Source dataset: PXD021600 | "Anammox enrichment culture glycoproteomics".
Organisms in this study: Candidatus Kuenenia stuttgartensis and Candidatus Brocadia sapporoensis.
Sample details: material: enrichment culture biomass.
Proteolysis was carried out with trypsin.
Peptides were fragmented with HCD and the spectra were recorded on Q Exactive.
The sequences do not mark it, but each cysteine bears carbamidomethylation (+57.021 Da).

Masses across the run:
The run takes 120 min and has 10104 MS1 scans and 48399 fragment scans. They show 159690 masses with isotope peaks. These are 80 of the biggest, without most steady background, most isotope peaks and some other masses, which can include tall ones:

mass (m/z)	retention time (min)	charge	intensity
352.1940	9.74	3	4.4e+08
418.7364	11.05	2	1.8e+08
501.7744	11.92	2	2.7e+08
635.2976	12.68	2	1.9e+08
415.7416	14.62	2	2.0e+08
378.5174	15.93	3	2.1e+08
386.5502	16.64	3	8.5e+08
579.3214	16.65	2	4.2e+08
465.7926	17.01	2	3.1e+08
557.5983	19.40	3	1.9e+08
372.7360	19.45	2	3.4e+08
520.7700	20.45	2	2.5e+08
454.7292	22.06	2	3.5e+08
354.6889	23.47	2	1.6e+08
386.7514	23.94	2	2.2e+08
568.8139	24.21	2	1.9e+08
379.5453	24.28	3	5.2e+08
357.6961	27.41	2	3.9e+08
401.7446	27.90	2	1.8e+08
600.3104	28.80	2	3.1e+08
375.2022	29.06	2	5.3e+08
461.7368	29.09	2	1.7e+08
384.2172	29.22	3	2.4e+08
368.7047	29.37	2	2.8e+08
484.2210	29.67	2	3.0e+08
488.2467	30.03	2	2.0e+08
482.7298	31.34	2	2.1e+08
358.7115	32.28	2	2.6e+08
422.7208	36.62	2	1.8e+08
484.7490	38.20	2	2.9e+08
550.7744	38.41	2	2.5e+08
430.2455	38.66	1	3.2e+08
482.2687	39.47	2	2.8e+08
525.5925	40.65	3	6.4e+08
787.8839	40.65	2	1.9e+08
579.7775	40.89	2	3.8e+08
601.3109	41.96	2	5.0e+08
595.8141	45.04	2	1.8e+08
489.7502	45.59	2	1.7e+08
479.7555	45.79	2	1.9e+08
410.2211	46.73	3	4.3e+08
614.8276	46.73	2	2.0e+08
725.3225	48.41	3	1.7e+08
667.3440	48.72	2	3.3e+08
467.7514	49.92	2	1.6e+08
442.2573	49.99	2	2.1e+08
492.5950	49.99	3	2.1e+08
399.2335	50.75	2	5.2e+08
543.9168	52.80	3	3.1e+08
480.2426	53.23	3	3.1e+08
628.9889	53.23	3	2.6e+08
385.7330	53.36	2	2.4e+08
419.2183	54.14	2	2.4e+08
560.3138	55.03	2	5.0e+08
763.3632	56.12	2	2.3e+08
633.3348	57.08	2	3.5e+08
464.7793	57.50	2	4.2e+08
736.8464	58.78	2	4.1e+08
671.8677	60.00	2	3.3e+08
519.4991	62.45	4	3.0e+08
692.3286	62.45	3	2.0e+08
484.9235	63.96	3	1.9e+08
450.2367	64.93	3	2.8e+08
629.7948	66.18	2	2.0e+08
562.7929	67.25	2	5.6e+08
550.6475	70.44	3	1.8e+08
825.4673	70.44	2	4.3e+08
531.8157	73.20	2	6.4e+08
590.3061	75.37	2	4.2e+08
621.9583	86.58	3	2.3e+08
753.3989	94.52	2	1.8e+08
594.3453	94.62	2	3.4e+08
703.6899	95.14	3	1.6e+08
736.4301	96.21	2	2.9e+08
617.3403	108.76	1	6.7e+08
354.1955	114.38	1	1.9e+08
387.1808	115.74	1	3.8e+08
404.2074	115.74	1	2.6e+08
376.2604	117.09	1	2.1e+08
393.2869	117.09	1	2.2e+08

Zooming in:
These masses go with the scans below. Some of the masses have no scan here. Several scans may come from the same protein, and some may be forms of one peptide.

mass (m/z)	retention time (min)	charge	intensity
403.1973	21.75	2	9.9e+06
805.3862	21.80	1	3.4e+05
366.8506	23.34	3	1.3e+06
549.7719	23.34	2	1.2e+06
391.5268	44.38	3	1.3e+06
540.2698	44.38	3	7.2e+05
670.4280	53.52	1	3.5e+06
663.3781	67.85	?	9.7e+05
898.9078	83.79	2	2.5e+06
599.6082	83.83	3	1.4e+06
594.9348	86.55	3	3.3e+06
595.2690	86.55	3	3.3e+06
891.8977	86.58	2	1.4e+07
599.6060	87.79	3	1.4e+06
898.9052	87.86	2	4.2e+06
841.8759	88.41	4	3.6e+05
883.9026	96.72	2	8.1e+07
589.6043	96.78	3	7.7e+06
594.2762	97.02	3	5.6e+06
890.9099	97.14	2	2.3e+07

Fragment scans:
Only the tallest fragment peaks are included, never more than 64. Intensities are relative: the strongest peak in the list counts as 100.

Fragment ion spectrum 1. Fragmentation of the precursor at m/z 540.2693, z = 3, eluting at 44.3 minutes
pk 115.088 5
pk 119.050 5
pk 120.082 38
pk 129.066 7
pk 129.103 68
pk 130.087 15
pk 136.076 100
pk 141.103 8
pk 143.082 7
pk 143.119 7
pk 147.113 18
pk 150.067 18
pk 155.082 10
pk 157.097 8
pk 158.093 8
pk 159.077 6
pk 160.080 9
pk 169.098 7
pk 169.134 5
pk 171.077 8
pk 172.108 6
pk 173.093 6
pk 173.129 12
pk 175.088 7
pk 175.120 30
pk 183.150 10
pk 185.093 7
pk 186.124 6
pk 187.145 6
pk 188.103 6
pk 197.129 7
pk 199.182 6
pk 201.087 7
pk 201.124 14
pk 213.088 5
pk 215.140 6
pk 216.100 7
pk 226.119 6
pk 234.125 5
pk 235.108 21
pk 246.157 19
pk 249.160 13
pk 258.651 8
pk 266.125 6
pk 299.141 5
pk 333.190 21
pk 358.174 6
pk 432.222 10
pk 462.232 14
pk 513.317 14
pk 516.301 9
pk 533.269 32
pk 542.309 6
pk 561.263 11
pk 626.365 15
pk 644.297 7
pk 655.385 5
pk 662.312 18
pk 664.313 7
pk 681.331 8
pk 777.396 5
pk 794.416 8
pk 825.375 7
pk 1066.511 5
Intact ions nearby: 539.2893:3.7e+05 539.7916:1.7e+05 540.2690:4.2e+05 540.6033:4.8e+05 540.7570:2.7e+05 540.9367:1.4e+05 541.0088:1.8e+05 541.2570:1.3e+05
Peptide call: NTSIHGALYEAESAR (0.99)
From: Hydroxylamine oxidoreductase (hao, Q1PX48, Kuenenia stuttgartiensis)
Fragment matches: 175.120 (y1); 246.157 (y2); 333.190 (y3); 462.232 (y4); 533.269 (y5); 662.312 (y6); 825.375 (y7); 1066.511 (y10); 216.100 (b2); 681.331 (b7); 794.416 (b8); 158.093 (y1-17); 644.297 (y6-18); 664.313 (b7-17); 777.396 (b8-17); 188.103 (a2); 266.125 (internal HGA); 136.076 (imm. Y)

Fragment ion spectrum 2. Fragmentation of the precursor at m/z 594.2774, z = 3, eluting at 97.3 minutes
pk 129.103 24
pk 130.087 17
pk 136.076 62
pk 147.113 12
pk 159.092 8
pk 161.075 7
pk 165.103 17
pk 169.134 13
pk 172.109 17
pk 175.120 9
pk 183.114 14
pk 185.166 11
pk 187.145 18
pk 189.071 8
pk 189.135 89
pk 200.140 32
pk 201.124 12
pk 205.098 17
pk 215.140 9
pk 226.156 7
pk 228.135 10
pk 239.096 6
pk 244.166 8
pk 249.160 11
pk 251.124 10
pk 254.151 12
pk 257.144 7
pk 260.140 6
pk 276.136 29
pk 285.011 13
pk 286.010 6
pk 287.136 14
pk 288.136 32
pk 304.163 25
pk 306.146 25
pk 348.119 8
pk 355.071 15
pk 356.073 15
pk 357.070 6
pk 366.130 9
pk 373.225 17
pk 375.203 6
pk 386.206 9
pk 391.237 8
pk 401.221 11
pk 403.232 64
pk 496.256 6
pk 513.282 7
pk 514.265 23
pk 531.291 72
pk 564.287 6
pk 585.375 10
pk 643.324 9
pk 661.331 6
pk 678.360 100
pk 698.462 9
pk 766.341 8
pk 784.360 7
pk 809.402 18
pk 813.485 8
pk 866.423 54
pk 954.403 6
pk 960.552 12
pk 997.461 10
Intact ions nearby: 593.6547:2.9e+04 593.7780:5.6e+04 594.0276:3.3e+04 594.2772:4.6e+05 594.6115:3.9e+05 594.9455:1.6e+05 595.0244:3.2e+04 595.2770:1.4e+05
Peptide call: FGTIYSDMGMFQVDR[+14.0157] (0.70) or FGTIYSDMGMFQVD[+14.0157]R (0.15)
From: Hydroxylamine oxidoreductase (hao, Q1PX48, Kuenenia stuttgartiensis)
Fragment matches under the best match: 189.135 (y1); 304.163 (y2); 403.232 (y3); 531.291 (y4); 678.360 (y5); 809.402 (y6); 866.423 (y7); 997.461 (y8); 205.098 (b2); 306.146 (b3); 784.360 (b7); 172.109 (y1-17); 287.136 (y2-17); 386.206 (y3-17); 513.282 (y4-18); 514.265 (y4-17); 257.144 (y4-18^2); 661.331 (y5-17); 288.136 (b3-18); 401.221 (b4-18); 564.287 (b5-18); 766.341 (b7-18); 954.403 (b9-18); 161.075 (internal MG-28); 187.145 (internal TI-28); 189.071 (internal MG); 200.140 (internal QV-28); 215.140 (internal TI); 228.135 (internal QV); 276.136 (internal FQ); 348.119 (internal YSD-18); 366.130 (internal YSD); 375.203 (internal FQV); 136.076 (imm. Y)

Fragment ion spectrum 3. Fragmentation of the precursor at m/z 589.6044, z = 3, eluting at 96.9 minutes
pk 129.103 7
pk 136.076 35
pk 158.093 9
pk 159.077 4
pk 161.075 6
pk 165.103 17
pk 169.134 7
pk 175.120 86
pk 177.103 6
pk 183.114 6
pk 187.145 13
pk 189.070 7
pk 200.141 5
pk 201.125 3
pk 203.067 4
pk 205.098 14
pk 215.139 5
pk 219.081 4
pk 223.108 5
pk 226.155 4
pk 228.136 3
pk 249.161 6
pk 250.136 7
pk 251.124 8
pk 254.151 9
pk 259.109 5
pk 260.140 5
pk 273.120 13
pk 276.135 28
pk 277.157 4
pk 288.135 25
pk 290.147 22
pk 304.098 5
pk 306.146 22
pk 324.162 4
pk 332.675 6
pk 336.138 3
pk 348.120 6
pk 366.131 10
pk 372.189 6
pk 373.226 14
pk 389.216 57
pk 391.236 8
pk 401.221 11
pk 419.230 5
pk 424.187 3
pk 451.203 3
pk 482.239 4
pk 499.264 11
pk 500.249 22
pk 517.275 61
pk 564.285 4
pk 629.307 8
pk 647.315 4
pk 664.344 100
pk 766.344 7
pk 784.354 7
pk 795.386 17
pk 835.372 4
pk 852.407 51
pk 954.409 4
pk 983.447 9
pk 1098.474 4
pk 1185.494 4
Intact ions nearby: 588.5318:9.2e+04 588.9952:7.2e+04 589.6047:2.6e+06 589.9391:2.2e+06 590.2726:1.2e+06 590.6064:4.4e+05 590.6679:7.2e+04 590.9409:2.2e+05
Peptide call: FGTIYSDMGMFQVDR (0.99)
From: Hydroxylamine oxidoreductase (hao, Q1PX48, Kuenenia stuttgartiensis)
Fragment matches: 175.120 (y1); 290.147 (y2); 389.216 (y3); 517.275 (y4); 664.344 (y5); 332.675 (y5^2); 795.386 (y6); 852.407 (y7); 983.447 (y8); 1098.474 (y9); 205.098 (b2); 306.146 (b3); 419.230 (b4); 784.354 (b7); 158.093 (y1-17); 273.120 (y2-17); 372.189 (y3-17); 499.264 (y4-18); 500.249 (y4-17); 250.136 (y4-18^2); 647.315 (y5-17); 324.162 (y5-17^2); 835.372 (y7-17); 288.135 (b3-18); 401.221 (b4-18); 564.285 (b5-18); 766.344 (b7-18); 954.409 (b9-18); 177.103 (a2); 391.236 (a4); 159.077 (internal GT); 161.075 (internal MG-28); 187.145 (internal TI-28); 189.070 (internal MG); 200.141 (internal QV-28); 203.067 (internal SD); 215.139 (internal TI); 228.136 (internal QV); 249.161 (internal IY-28); 276.135 (internal FQ); 277.157 (internal IY); 304.098 (internal DMG); 336.138 (internal GMF); 348.120 (internal YSD-18); 366.131 (internal YSD); 136.076 (imm. Y)

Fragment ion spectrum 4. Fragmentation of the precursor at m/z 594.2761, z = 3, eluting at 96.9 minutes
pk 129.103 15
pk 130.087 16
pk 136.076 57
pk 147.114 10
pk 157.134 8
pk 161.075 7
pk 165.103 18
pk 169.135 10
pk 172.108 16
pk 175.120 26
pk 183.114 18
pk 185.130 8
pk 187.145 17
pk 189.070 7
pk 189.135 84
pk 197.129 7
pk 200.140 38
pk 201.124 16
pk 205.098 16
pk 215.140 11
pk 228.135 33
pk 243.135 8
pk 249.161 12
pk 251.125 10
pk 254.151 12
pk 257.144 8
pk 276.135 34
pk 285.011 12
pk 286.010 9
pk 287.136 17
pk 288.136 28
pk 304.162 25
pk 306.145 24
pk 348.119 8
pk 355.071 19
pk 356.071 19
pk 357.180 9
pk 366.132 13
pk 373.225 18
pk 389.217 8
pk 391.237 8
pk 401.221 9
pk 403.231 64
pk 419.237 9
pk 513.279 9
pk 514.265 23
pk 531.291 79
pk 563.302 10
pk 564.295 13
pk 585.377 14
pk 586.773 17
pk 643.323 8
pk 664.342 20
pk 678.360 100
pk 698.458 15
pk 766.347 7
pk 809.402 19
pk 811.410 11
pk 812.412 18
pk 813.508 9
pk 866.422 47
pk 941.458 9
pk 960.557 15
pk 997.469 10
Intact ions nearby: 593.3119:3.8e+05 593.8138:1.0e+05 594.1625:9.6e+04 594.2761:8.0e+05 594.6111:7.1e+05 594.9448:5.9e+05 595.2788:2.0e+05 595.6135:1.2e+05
Relative to scan 3, the neutral mass is about 14.02 Da heavier. Shared peaks include scan 3's b2 and b3. Moved by the same mass: scan 3's y1 to 189.135, y2 to 304.162, y3 to 403.231, y4 to 531.291, y5 to 678.360.
Peptide call: FGTIYSDMGMFQVDR[+14.0157] (0.55) or FGTIYSDMGMFQVD[+14.0157]R (0.35)
From: Hydroxylamine oxidoreductase (hao, Q1PX48, Kuenenia stuttgartiensis)
Fragment matches under the best match: 189.135 (y1); 304.162 (y2); 403.231 (y3); 531.291 (y4); 678.360 (y5); 809.402 (y6); 866.422 (y7); 997.469 (y8); 205.098 (b2); 306.145 (b3); 172.108 (y1-17); 287.136 (y2-17); 513.279 (y4-18); 514.265 (y4-17); 257.144 (y4-18^2); 288.136 (b3-18); 401.221 (b4-18); 766.347 (b7-18); 161.075 (internal MG-28); 187.145 (internal TI-28); 189.070 (internal MG); 197.129 (internal TI-18); 200.140 (internal QV-28); 215.140 (internal TI); 228.135 (internal QV); 276.135 (internal FQ); 348.119 (internal YSD-18); 366.132 (internal YSD); 136.076 (imm. Y)

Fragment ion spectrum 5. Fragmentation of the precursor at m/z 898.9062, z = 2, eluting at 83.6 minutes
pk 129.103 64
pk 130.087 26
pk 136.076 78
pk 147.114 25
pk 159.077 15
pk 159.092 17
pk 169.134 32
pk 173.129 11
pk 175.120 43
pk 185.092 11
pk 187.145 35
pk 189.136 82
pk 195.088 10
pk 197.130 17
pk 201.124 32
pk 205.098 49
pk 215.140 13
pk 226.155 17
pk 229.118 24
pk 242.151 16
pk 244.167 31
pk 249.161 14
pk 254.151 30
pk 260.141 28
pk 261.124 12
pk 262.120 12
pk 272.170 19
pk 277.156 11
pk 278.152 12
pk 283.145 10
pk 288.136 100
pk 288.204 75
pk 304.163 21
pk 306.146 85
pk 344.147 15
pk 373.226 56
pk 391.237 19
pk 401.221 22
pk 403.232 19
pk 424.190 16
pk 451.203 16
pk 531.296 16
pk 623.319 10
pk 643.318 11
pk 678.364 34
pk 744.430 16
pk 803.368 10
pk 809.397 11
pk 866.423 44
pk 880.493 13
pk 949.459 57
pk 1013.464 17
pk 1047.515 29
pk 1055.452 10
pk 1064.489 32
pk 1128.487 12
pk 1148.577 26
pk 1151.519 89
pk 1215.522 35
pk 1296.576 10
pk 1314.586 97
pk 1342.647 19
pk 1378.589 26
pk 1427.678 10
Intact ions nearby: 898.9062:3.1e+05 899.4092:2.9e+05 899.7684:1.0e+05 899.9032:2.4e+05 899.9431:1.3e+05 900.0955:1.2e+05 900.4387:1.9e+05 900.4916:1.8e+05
Compared with scan 3, this peptide measures about 30.01 Da heavier. Recurring here: scan 3's b2, b3 and y1. Moved by the same mass: scan 3's y8 to 1013.464, y9 to 1128.487.
Peptide call: FGTIYSDM[+15.9949]GMFQVD[+14.0157]R (0.55) or FGTIYSDM[+15.9949]GMFQVDR[+14.0157] (0.30)
From: Hydroxylamine oxidoreductase (hao, Q1PX48, Kuenenia stuttgartiensis)
Fragment matches under the best match: 175.120 (y1); 304.163 (y2); 403.232 (y3); 531.296 (y4); 678.364 (y5); 809.397 (y6); 866.423 (y7); 1013.464 (y8); 1128.487 (y9); 1215.522 (y10); 1378.589 (y11); 205.098 (b2); 306.146 (b3); 949.459 (y8-64); 1064.489 (y9-64); 1151.519 (y10-64); 1314.586 (y11-64); 1427.678 (y12-64); 288.136 (b3-18); 401.221 (b4-18); 1055.452 (b10-64); 278.152 (a3); 136.076 (imm. Y)

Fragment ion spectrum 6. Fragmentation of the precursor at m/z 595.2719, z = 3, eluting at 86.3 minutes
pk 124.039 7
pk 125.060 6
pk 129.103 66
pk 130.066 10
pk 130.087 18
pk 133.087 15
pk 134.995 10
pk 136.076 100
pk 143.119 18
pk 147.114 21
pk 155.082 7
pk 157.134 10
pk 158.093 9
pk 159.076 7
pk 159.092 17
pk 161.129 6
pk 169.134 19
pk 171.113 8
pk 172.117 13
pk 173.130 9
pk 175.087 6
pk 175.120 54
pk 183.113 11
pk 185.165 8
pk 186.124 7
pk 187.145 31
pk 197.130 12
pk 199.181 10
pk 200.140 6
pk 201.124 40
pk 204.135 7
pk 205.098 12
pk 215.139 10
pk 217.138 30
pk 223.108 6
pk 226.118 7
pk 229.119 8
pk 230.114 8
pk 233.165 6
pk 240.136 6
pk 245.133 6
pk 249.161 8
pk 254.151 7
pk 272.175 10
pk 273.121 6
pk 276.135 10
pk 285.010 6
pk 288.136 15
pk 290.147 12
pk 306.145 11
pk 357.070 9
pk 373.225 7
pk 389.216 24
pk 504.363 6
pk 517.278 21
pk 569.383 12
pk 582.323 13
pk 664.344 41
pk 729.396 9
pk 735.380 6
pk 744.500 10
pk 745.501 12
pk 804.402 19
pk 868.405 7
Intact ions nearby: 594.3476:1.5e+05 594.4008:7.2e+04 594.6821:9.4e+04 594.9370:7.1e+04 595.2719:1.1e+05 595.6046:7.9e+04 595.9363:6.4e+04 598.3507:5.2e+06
Peptide call: FGTIYSDMGM[+15.9949]FQVDR picked at isotope +1 (0.90) or FGTIYSDM[+15.9949]GMFQVDR picked at isotope +1 (0.05)
From: Hydroxylamine oxidoreductase (hao, Q1PX48, Kuenenia stuttgartiensis)
Fragment matches under the best match: 175.120 (y1); 290.147 (y2); 389.216 (y3); 517.278 (y4); 664.344 (y5); 868.405 (y7); 205.098 (b2); 306.145 (b3); 158.093 (y1-17); 273.121 (y2-17); 804.402 (y7-64); 288.136 (b3-18); 136.076 (imm. Y)

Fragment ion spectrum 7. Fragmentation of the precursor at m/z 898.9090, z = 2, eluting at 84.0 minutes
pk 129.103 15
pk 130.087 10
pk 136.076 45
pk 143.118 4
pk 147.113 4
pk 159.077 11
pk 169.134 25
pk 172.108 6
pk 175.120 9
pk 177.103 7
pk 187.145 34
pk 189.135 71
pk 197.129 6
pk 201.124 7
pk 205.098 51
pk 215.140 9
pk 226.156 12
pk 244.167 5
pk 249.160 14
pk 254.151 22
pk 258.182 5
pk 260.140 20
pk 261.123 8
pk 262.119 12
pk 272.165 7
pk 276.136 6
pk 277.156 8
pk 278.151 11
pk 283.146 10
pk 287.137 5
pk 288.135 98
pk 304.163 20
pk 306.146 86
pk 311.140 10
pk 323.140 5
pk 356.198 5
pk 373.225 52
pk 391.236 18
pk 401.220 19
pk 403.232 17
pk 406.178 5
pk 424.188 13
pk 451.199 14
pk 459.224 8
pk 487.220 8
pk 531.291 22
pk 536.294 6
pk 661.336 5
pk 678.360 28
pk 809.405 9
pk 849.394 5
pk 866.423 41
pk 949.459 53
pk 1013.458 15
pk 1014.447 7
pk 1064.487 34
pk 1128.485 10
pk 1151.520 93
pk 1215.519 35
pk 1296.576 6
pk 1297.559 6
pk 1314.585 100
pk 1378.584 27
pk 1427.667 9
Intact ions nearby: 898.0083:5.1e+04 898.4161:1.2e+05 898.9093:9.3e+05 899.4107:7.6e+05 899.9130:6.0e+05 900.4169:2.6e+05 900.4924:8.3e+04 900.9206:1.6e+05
Compared with scan 3, the neutral mass is about 30.01 Da heavier. The peaks in common include scan 3's b2 and b3. Shifted by that mass: scan 3's y8 to 1013.458, y9 to 1128.485.
Peptide call: FGTIYSDM[+15.9949]GMFQVDR[+14.0157] (0.85) or FGTIYSDM[+15.9949]GMFQVD[+14.0157]R (0.05)
From: Hydroxylamine oxidoreductase (hao, Q1PX48, Kuenenia stuttgartiensis)
Fragment matches under the best match: 189.135 (y1); 304.163 (y2); 403.232 (y3); 531.291 (y4); 678.360 (y5); 809.405 (y6); 866.423 (y7); 1013.458 (y8); 1128.485 (y9); 1215.519 (y10); 1378.584 (y11); 205.098 (b2); 306.146 (b3); 172.108 (y1-17); 287.137 (y2-17); 661.336 (y5-17); 849.394 (y7-17); 949.459 (y8-64); 1064.487 (y9-64); 1151.520 (y10-64); 1314.585 (y11-64); 1427.667 (y12-64); 288.135 (b3-18); 401.220 (b4-18); 177.103 (a2); 278.151 (a3); 159.077 (internal GT); 187.145 (internal TI-28); 197.129 (internal TI-18); 215.140 (internal TI); 249.160 (internal IY-28); 276.136 (internal FQ); 277.156 (internal IY); 136.076 (imm. Y)

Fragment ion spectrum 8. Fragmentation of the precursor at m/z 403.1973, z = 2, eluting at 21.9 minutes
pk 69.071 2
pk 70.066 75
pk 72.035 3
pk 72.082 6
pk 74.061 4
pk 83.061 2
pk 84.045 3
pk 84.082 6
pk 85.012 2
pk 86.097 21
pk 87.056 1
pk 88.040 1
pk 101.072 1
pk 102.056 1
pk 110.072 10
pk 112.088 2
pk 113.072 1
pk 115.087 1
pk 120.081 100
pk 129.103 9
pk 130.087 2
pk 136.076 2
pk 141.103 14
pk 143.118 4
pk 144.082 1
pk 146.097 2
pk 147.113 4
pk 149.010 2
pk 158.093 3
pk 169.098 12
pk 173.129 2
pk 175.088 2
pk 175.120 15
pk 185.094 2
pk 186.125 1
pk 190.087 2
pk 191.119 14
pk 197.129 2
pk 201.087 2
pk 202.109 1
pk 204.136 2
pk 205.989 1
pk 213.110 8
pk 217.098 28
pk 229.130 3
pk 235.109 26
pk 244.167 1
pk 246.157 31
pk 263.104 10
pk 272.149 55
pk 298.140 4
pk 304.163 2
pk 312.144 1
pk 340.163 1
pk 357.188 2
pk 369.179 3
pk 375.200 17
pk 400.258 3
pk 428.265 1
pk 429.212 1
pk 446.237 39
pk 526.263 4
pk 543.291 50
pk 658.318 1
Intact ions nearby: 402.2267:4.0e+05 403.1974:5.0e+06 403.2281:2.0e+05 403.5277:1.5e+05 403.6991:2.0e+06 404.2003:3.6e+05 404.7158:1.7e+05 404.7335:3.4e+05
Peptide call: FDPAEAR (0.99)
From: Hydroxylamine oxidoreductase (hao, Q1PX48, Kuenenia stuttgartiensis)
Fragment matches: 175.120 (y1); 246.157 (y2); 375.200 (y3); 446.237 (y4); 543.291 (y5); 272.149 (y5^2); 658.318 (y6); 263.104 (b2); 158.093 (y1-17); 229.130 (y2-17); 357.188 (y3-18); 429.212 (y4-17); 526.263 (y5-17); 235.109 (a2); 141.103 (internal PA-28); 169.098 (internal PA); 201.087 (internal AE); 298.140 (internal PAE); 369.179 (internal PAEA); 70.066 (imm. P); 84.045 (imm. E-18); 88.040 (imm. D); 102.056 (imm. E); 112.088 (imm. R-17); 120.081 (imm. F)

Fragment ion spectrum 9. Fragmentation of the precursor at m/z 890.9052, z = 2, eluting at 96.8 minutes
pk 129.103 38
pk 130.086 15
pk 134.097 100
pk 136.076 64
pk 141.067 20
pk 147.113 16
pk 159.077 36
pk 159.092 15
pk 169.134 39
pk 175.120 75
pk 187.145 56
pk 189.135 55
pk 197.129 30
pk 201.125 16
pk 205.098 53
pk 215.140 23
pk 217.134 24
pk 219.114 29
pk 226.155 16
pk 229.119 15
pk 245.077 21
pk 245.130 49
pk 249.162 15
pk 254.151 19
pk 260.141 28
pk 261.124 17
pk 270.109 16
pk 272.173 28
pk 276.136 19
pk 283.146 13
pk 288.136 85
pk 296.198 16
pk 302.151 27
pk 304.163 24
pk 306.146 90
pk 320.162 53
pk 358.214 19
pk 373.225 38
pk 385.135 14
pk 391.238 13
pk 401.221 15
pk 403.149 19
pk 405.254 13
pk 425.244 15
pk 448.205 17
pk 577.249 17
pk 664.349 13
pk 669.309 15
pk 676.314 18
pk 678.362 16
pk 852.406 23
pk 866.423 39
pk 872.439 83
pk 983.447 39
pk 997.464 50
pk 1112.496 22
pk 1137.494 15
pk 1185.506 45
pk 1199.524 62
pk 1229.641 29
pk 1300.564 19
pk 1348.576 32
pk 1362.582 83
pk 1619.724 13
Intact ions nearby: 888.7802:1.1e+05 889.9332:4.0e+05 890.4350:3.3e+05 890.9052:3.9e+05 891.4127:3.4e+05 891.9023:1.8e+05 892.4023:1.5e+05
Peptide call: no peptide assigned

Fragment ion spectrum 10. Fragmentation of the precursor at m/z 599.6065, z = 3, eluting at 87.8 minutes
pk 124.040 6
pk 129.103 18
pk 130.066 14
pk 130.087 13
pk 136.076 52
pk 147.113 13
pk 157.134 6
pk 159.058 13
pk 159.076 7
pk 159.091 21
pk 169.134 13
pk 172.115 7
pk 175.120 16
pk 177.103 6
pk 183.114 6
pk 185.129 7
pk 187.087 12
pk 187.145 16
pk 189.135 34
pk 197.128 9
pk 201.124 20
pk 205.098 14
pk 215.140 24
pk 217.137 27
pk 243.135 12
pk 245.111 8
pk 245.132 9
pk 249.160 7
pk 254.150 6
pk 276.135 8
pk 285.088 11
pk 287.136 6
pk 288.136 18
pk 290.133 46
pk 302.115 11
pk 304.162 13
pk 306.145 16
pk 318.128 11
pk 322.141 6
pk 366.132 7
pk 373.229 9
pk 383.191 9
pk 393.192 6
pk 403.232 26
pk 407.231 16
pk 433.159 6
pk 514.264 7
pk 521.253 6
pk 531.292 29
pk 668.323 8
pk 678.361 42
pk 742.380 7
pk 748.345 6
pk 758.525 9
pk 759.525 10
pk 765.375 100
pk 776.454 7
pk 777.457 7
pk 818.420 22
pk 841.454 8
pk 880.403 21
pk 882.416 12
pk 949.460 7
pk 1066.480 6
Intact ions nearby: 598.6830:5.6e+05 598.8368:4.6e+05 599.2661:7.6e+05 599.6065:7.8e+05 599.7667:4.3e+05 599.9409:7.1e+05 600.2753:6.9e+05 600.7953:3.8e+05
Same neutral mass as scan 7, at another charge, but 4 min later. A modification may sit on another residue here, which would move the fragments between the two sites. The peaks in common include that scan's b2, b3, y2, y3, y4 and y5.
Peptide call: FGTIYSDMGM[+15.9949]FQVD[+14.0157]R (0.55) or FGTIYSDMGM[+15.9949]FQVDR[+14.0157] (0.30)
From: Hydroxylamine oxidoreductase (hao, Q1PX48, Kuenenia stuttgartiensis)
Fragment matches under the best match: 175.120 (y1); 304.162 (y2); 403.232 (y3); 531.292 (y4); 678.361 (y5); 882.416 (y7); 205.098 (b2); 306.145 (b3); 287.136 (y2-17); 514.264 (y4-17); 818.420 (y7-64); 949.460 (y8-64); 187.087 (b2-18); 288.136 (b3-18); 177.103 (a2); 366.132 (internal YSD); 136.076 (imm. Y)

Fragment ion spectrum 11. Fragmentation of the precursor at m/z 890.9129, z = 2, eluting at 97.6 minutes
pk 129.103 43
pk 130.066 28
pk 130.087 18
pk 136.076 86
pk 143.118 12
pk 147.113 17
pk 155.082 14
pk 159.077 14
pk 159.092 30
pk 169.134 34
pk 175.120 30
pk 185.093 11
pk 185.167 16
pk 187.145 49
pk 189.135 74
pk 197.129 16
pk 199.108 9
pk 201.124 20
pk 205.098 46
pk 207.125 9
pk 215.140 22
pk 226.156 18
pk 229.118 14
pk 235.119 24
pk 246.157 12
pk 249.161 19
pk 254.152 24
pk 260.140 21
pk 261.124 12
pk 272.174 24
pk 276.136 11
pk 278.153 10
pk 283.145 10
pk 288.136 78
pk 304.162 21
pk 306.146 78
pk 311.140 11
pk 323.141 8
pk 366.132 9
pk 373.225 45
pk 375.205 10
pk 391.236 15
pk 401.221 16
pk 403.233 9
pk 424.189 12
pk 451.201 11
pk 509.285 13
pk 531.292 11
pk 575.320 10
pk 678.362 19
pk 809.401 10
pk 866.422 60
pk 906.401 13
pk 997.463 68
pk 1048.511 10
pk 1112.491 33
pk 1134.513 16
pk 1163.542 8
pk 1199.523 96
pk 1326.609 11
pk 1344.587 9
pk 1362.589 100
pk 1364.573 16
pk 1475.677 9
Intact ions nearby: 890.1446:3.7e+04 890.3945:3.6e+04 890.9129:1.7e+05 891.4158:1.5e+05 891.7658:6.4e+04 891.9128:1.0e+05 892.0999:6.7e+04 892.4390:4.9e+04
Relative to scan 3, this peptide measures about 14.02 Da heavier. The peaks in common include scan 3's b2 and b3. Shifted by that mass: that scan's y1 to 189.135, y2 to 304.162, y3 to 403.233, y4 to 531.292, y5 to 678.362.
Peptide call: FGTIYSDMGMFQVDR[+14.0157] (0.50) or FGTIYSDMGMFQVD[+14.0157]R (0.40)
From: Hydroxylamine oxidoreductase (hao, Q1PX48, Kuenenia stuttgartiensis)
Fragment matches under the best match: 189.135 (y1); 304.162 (y2); 403.233 (y3); 531.292 (y4); 678.362 (y5); 809.401 (y6); 866.422 (y7); 997.463 (y8); 1112.491 (y9); 1199.523 (y10); 1362.589 (y11); 1475.677 (y12); 205.098 (b2); 306.146 (b3); 1344.587 (y11-18); 288.136 (b3-18); 401.221 (b4-18); 278.153 (a3); 159.077 (internal GT); 187.145 (internal TI-28); 197.129 (internal TI-18); 215.140 (internal TI); 276.136 (internal FQ); 366.132 (internal YSD); 375.205 (internal FQV); 136.076 (imm. Y)

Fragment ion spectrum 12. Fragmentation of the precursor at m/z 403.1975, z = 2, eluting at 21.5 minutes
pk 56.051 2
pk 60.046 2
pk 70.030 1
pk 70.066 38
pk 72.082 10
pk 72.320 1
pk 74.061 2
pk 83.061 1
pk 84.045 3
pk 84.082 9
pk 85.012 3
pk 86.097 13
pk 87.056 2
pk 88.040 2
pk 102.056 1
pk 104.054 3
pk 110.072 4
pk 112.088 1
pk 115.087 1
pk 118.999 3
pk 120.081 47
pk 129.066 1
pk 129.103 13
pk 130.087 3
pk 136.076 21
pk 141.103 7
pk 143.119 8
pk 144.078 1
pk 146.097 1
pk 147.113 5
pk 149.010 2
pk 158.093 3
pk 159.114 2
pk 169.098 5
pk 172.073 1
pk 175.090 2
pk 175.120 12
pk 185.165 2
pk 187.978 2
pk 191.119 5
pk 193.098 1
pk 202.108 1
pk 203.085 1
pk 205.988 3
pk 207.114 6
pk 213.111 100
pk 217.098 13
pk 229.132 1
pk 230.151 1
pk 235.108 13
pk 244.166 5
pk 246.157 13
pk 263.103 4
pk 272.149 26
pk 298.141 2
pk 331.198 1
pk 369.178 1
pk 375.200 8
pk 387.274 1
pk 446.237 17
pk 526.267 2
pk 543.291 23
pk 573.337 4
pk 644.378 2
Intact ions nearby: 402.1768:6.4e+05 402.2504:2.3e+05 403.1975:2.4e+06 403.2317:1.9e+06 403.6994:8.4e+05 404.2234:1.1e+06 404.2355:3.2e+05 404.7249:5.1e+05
The same precursor as scan 8 and at about the same time. Recurring here: scan 8's b2, y1, y2, y3, y4, y5 and y5^2.
Peptide call: FDPAEAR (0.99)
From: Hydroxylamine oxidoreductase (hao, Q1PX48, Kuenenia stuttgartiensis)
Fragment matches: 175.120 (y1); 246.157 (y2); 375.200 (y3); 446.237 (y4); 543.291 (y5); 272.149 (y5^2); 263.103 (b2); 158.093 (y1-17); 229.132 (y2-17); 526.267 (y5-17); 235.108 (a2); 141.103 (internal PA-28); 169.098 (internal PA); 298.141 (internal PAE); 369.178 (internal PAEA); 70.066 (imm. P); 84.045 (imm. E-18); 88.040 (imm. D); 102.056 (imm. E); 112.088 (imm. R-17); 120.081 (imm. F)

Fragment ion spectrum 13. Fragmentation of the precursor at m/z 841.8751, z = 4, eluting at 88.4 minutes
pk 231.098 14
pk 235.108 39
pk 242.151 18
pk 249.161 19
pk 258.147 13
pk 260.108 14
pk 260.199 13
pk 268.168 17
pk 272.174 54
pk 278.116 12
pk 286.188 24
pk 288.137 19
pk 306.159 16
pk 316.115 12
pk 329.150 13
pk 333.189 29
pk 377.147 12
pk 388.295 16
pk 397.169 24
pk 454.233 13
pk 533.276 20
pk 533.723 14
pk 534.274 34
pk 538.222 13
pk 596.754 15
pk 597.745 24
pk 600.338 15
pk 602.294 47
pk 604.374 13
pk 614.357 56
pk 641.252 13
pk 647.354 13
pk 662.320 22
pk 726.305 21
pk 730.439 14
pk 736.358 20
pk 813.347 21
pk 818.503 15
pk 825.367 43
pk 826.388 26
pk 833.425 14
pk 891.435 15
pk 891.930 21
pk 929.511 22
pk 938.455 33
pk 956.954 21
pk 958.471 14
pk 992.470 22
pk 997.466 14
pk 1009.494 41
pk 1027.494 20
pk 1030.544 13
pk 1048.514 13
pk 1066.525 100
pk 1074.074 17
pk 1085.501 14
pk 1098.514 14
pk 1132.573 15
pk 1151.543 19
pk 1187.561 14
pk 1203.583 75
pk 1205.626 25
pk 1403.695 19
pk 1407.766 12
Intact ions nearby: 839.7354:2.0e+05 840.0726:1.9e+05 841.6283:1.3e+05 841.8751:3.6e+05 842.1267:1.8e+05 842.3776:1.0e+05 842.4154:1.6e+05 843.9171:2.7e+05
Peptide call: VCHMGIDHDEWAMYNTSIHGALYEAESAR picked at isotope +1 (0.99)
From: Hydroxylamine oxidoreductase (hao, Q1PX48, Kuenenia stuttgartiensis)
Fragment matches: 333.189 (y3); 533.276 (y5); 662.320 (y6); 825.367 (y7); 938.455 (y8); 1009.494 (y9); 1066.525 (y10); 1203.583 (y11); 602.294 (y11^2); 1403.695 (y13); 891.435 (y16^2); 956.954 (y17^2); 992.470 (y18^2); 1085.501 (y19^2); 260.108 (b2); 397.169 (b3); 813.347 (b7); 597.745 (b10^2); 726.305 (b12^2); 1048.514 (y10-18); 242.151 (internal GAL); 278.116 (internal YN); 891.930 (y16^2 M+1)

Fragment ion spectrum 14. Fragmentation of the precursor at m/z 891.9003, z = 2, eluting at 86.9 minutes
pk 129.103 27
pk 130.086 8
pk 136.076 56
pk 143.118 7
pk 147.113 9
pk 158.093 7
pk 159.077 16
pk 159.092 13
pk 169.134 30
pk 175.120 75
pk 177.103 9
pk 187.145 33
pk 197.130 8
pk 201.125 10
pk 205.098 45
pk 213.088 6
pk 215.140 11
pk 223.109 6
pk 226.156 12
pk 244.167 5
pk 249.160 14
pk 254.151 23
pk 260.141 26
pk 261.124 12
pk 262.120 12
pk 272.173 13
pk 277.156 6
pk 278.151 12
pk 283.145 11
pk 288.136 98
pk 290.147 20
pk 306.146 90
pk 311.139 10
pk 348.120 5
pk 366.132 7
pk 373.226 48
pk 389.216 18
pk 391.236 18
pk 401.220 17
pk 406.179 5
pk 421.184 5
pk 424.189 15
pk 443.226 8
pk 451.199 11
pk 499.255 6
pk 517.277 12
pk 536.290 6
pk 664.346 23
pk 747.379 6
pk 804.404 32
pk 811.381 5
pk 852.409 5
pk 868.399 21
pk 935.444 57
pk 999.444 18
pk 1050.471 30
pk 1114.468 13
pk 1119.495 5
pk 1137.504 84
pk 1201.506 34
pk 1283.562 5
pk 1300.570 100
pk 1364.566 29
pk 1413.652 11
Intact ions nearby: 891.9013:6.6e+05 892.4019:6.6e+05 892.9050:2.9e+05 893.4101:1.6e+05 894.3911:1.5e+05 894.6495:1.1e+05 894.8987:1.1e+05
Compared with scan 7, this peptide measures about 14.02 Da lighter. Recurring here: that scan's b2 and b3. Moved by the same mass: that scan's y1 to 175.120, y2 to 290.147, y3 to 389.216, y4 to 517.277, y5 to 664.346.
Peptide call: FGTIYSDMGM[+15.9949]FQVDR (0.95) or FGTIYSDM[+15.9949]GMFQVDR (0.05)
From: Hydroxylamine oxidoreductase (hao, Q1PX48, Kuenenia stuttgartiensis)
Fragment matches under the best match: 175.120 (y1); 290.147 (y2); 389.216 (y3); 517.277 (y4); 664.346 (y5); 811.381 (y6); 868.399 (y7); 999.444 (y8); 1114.468 (y9); 1201.506 (y10); 1364.566 (y11); 205.098 (b2); 306.146 (b3); 158.093 (y1-17); 747.379 (y6-64); 804.404 (y7-64); 935.444 (y8-64); 1050.471 (y9-64); 1137.504 (y10-64); 1300.570 (y11-64); 1413.652 (y12-64); 288.136 (b3-18); 401.220 (b4-18); 177.103 (a2); 278.151 (a3); 159.077 (internal GT); 187.145 (internal TI-28); 197.130 (internal TI-18); 215.140 (internal TI); 249.160 (internal IY-28); 277.156 (internal IY); 348.120 (internal YSD-18); 366.132 (internal YSD); 136.076 (imm. Y)

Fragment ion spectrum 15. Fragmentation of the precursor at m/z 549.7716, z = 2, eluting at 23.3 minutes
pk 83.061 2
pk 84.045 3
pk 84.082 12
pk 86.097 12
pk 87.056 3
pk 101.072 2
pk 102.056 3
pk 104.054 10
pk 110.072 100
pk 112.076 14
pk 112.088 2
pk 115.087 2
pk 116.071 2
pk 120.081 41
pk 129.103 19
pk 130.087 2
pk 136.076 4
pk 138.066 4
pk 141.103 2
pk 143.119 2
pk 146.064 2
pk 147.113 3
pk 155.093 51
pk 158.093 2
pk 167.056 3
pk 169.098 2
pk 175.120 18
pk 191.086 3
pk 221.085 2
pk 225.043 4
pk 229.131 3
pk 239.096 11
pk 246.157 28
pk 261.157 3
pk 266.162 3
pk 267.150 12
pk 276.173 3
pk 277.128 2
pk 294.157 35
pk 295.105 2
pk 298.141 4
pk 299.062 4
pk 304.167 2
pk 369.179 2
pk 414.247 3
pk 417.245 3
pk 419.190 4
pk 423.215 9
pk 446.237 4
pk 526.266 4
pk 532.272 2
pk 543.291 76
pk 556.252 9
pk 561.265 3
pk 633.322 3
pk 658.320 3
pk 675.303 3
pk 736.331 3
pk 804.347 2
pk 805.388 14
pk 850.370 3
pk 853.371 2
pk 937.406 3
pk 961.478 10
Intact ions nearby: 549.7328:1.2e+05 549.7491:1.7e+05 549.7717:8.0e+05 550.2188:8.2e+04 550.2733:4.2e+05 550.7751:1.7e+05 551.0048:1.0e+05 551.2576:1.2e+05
Compared with scan 12, the neutral mass is about 293.15 Da heavier. Recurring here: that scan's y1, y2, y4 and y5. Shifted by that mass: that scan's b2 to 556.252 (b4 here).
Peptide call: HK[+27.9949]FDPAEAR (0.90)
From: Hydroxylamine oxidoreductase (hao, Q1PX48, Kuenenia stuttgartiensis)
Fragment matches: 175.120 (y1); 246.157 (y2); 446.237 (y4); 543.291 (y5); 658.320 (y6); 805.388 (y7); 961.478 (y8); 294.157 (b2); 556.252 (b4); 158.093 (y1-17); 229.131 (y2-17); 526.266 (y5-17); 277.128 (b2-17); 423.215 (b3-18); 266.162 (a2); 141.103 (internal PA-28); 169.098 (internal PA); 276.173 (internal K[+27.9949]F-28); 298.141 (internal PAE); 304.167 (internal K[+27.9949]F); 369.179 (internal PAEA); 84.045 (imm. E-18); 102.056 (imm. E); 110.072 (imm. H); 112.088 (imm. R-17); 120.081 (imm. F)

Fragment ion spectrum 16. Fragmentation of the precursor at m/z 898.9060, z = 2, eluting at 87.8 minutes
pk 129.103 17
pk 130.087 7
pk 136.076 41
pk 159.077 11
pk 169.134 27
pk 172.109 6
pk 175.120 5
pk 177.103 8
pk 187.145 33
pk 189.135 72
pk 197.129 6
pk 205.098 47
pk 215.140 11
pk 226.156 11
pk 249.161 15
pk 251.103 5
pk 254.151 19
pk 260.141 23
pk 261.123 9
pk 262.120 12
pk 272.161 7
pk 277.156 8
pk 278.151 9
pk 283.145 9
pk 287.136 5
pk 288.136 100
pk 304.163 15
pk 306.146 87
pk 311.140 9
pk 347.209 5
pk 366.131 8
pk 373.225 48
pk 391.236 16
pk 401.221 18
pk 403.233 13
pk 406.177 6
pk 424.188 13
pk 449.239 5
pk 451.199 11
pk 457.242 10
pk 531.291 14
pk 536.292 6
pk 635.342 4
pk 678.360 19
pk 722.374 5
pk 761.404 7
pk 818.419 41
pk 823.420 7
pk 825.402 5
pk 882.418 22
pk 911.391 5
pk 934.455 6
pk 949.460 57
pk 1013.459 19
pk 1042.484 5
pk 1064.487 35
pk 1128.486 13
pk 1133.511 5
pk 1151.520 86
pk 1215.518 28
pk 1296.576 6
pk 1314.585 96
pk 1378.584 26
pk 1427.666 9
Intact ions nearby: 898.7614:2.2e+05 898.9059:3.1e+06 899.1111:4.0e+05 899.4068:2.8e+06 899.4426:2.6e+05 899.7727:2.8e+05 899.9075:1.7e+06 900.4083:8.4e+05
Same precursor as scan 7, but 4 min later. A modification may sit on another residue here, which would move the fragments between the two sites. The peaks in common include that scan's y2, y3, y4, y5, y8, y9, y10 and y11.
Peptide call: FGTIYSDMGM[+15.9949]FQVDR[+14.0157] (0.85) or FGTIYSDMGM[+15.9949]FQVD[+14.0157]R (0.05)
From: Hydroxylamine oxidoreductase (hao, Q1PX48, Kuenenia stuttgartiensis)
Fragment matches under the best match: 189.135 (y1); 304.163 (y2); 403.233 (y3); 531.291 (y4); 678.360 (y5); 825.402 (y6); 882.418 (y7); 1013.459 (y8); 1128.486 (y9); 1215.518 (y10); 1378.584 (y11); 205.098 (b2); 306.146 (b3); 172.109 (y1-17); 287.136 (y2-17); 818.419 (y7-64); 949.460 (y8-64); 1064.487 (y9-64); 1151.520 (y10-64); 1314.585 (y11-64); 1427.666 (y12-64); 288.136 (b3-18); 401.221 (b4-18); 177.103 (a2); 278.151 (a3); 159.077 (internal GT); 187.145 (internal TI-28); 197.129 (internal TI-18); 215.140 (internal TI); 249.161 (internal IY-28); 251.103 (internal YS); 254.151 (internal GTI-18); 272.161 (internal GTI); 277.156 (internal IY); 366.131 (internal YSD); 136.076 (imm. Y)

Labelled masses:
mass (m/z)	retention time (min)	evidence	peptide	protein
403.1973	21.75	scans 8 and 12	FDPAEAR	hao
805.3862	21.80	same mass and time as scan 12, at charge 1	FDPAEAR	hao
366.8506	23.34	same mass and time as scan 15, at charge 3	HK[+27.9949]FDPAEAR	hao
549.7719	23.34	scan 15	HK[+27.9949]FDPAEAR	hao
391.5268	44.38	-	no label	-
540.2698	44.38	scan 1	NTSIHGALYEAESAR	hao
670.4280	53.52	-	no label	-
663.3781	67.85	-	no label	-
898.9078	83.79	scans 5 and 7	FGTIYSDM[+15.9949]GMFQVDR[+14.0157] (site uncertain)	hao
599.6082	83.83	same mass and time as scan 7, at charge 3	FGTIYSDM[+15.9949]GMFQVDR[+14.0157] (site uncertain)	hao
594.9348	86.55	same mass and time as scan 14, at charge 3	FGTIYSDMGM[+15.9949]FQVDR (site uncertain)	hao
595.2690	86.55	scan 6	FGTIYSDMGM[+15.9949]FQVDR picked at isotope +1 (site uncertain)	hao
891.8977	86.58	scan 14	FGTIYSDMGM[+15.9949]FQVDR (site uncertain)	hao
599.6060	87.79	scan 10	FGTIYSDMGM[+15.9949]FQVD[+14.0157]R (site uncertain)	hao
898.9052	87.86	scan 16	FGTIYSDMGM[+15.9949]FQVDR[+14.0157] (site uncertain)	hao
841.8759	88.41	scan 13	VCHMGIDHDEWAMYNTSIHGALYEAESAR picked at isotope +1	hao
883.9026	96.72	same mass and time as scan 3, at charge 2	FGTIYSDMGMFQVDR	hao
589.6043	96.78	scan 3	FGTIYSDMGMFQVDR	hao
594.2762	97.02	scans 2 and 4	FGTIYSDMGMFQVDR[+14.0157] (site uncertain)	hao
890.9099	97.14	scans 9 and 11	FGTIYSDMGMFQVDR[+14.0157] (site uncertain)	hao

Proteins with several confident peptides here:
- Scans 1, 2, 3, 4, 5, 6, 7, 8, 10, 11, 12, 13, 14, 15 and 16: 5 peptides of Hydroxylamine oxidoreductase (hao, Q1PX48, Kuenenia stuttgartiensis). These scans cover residues 241-249, 256-284 and 316-330 of its 536 residues.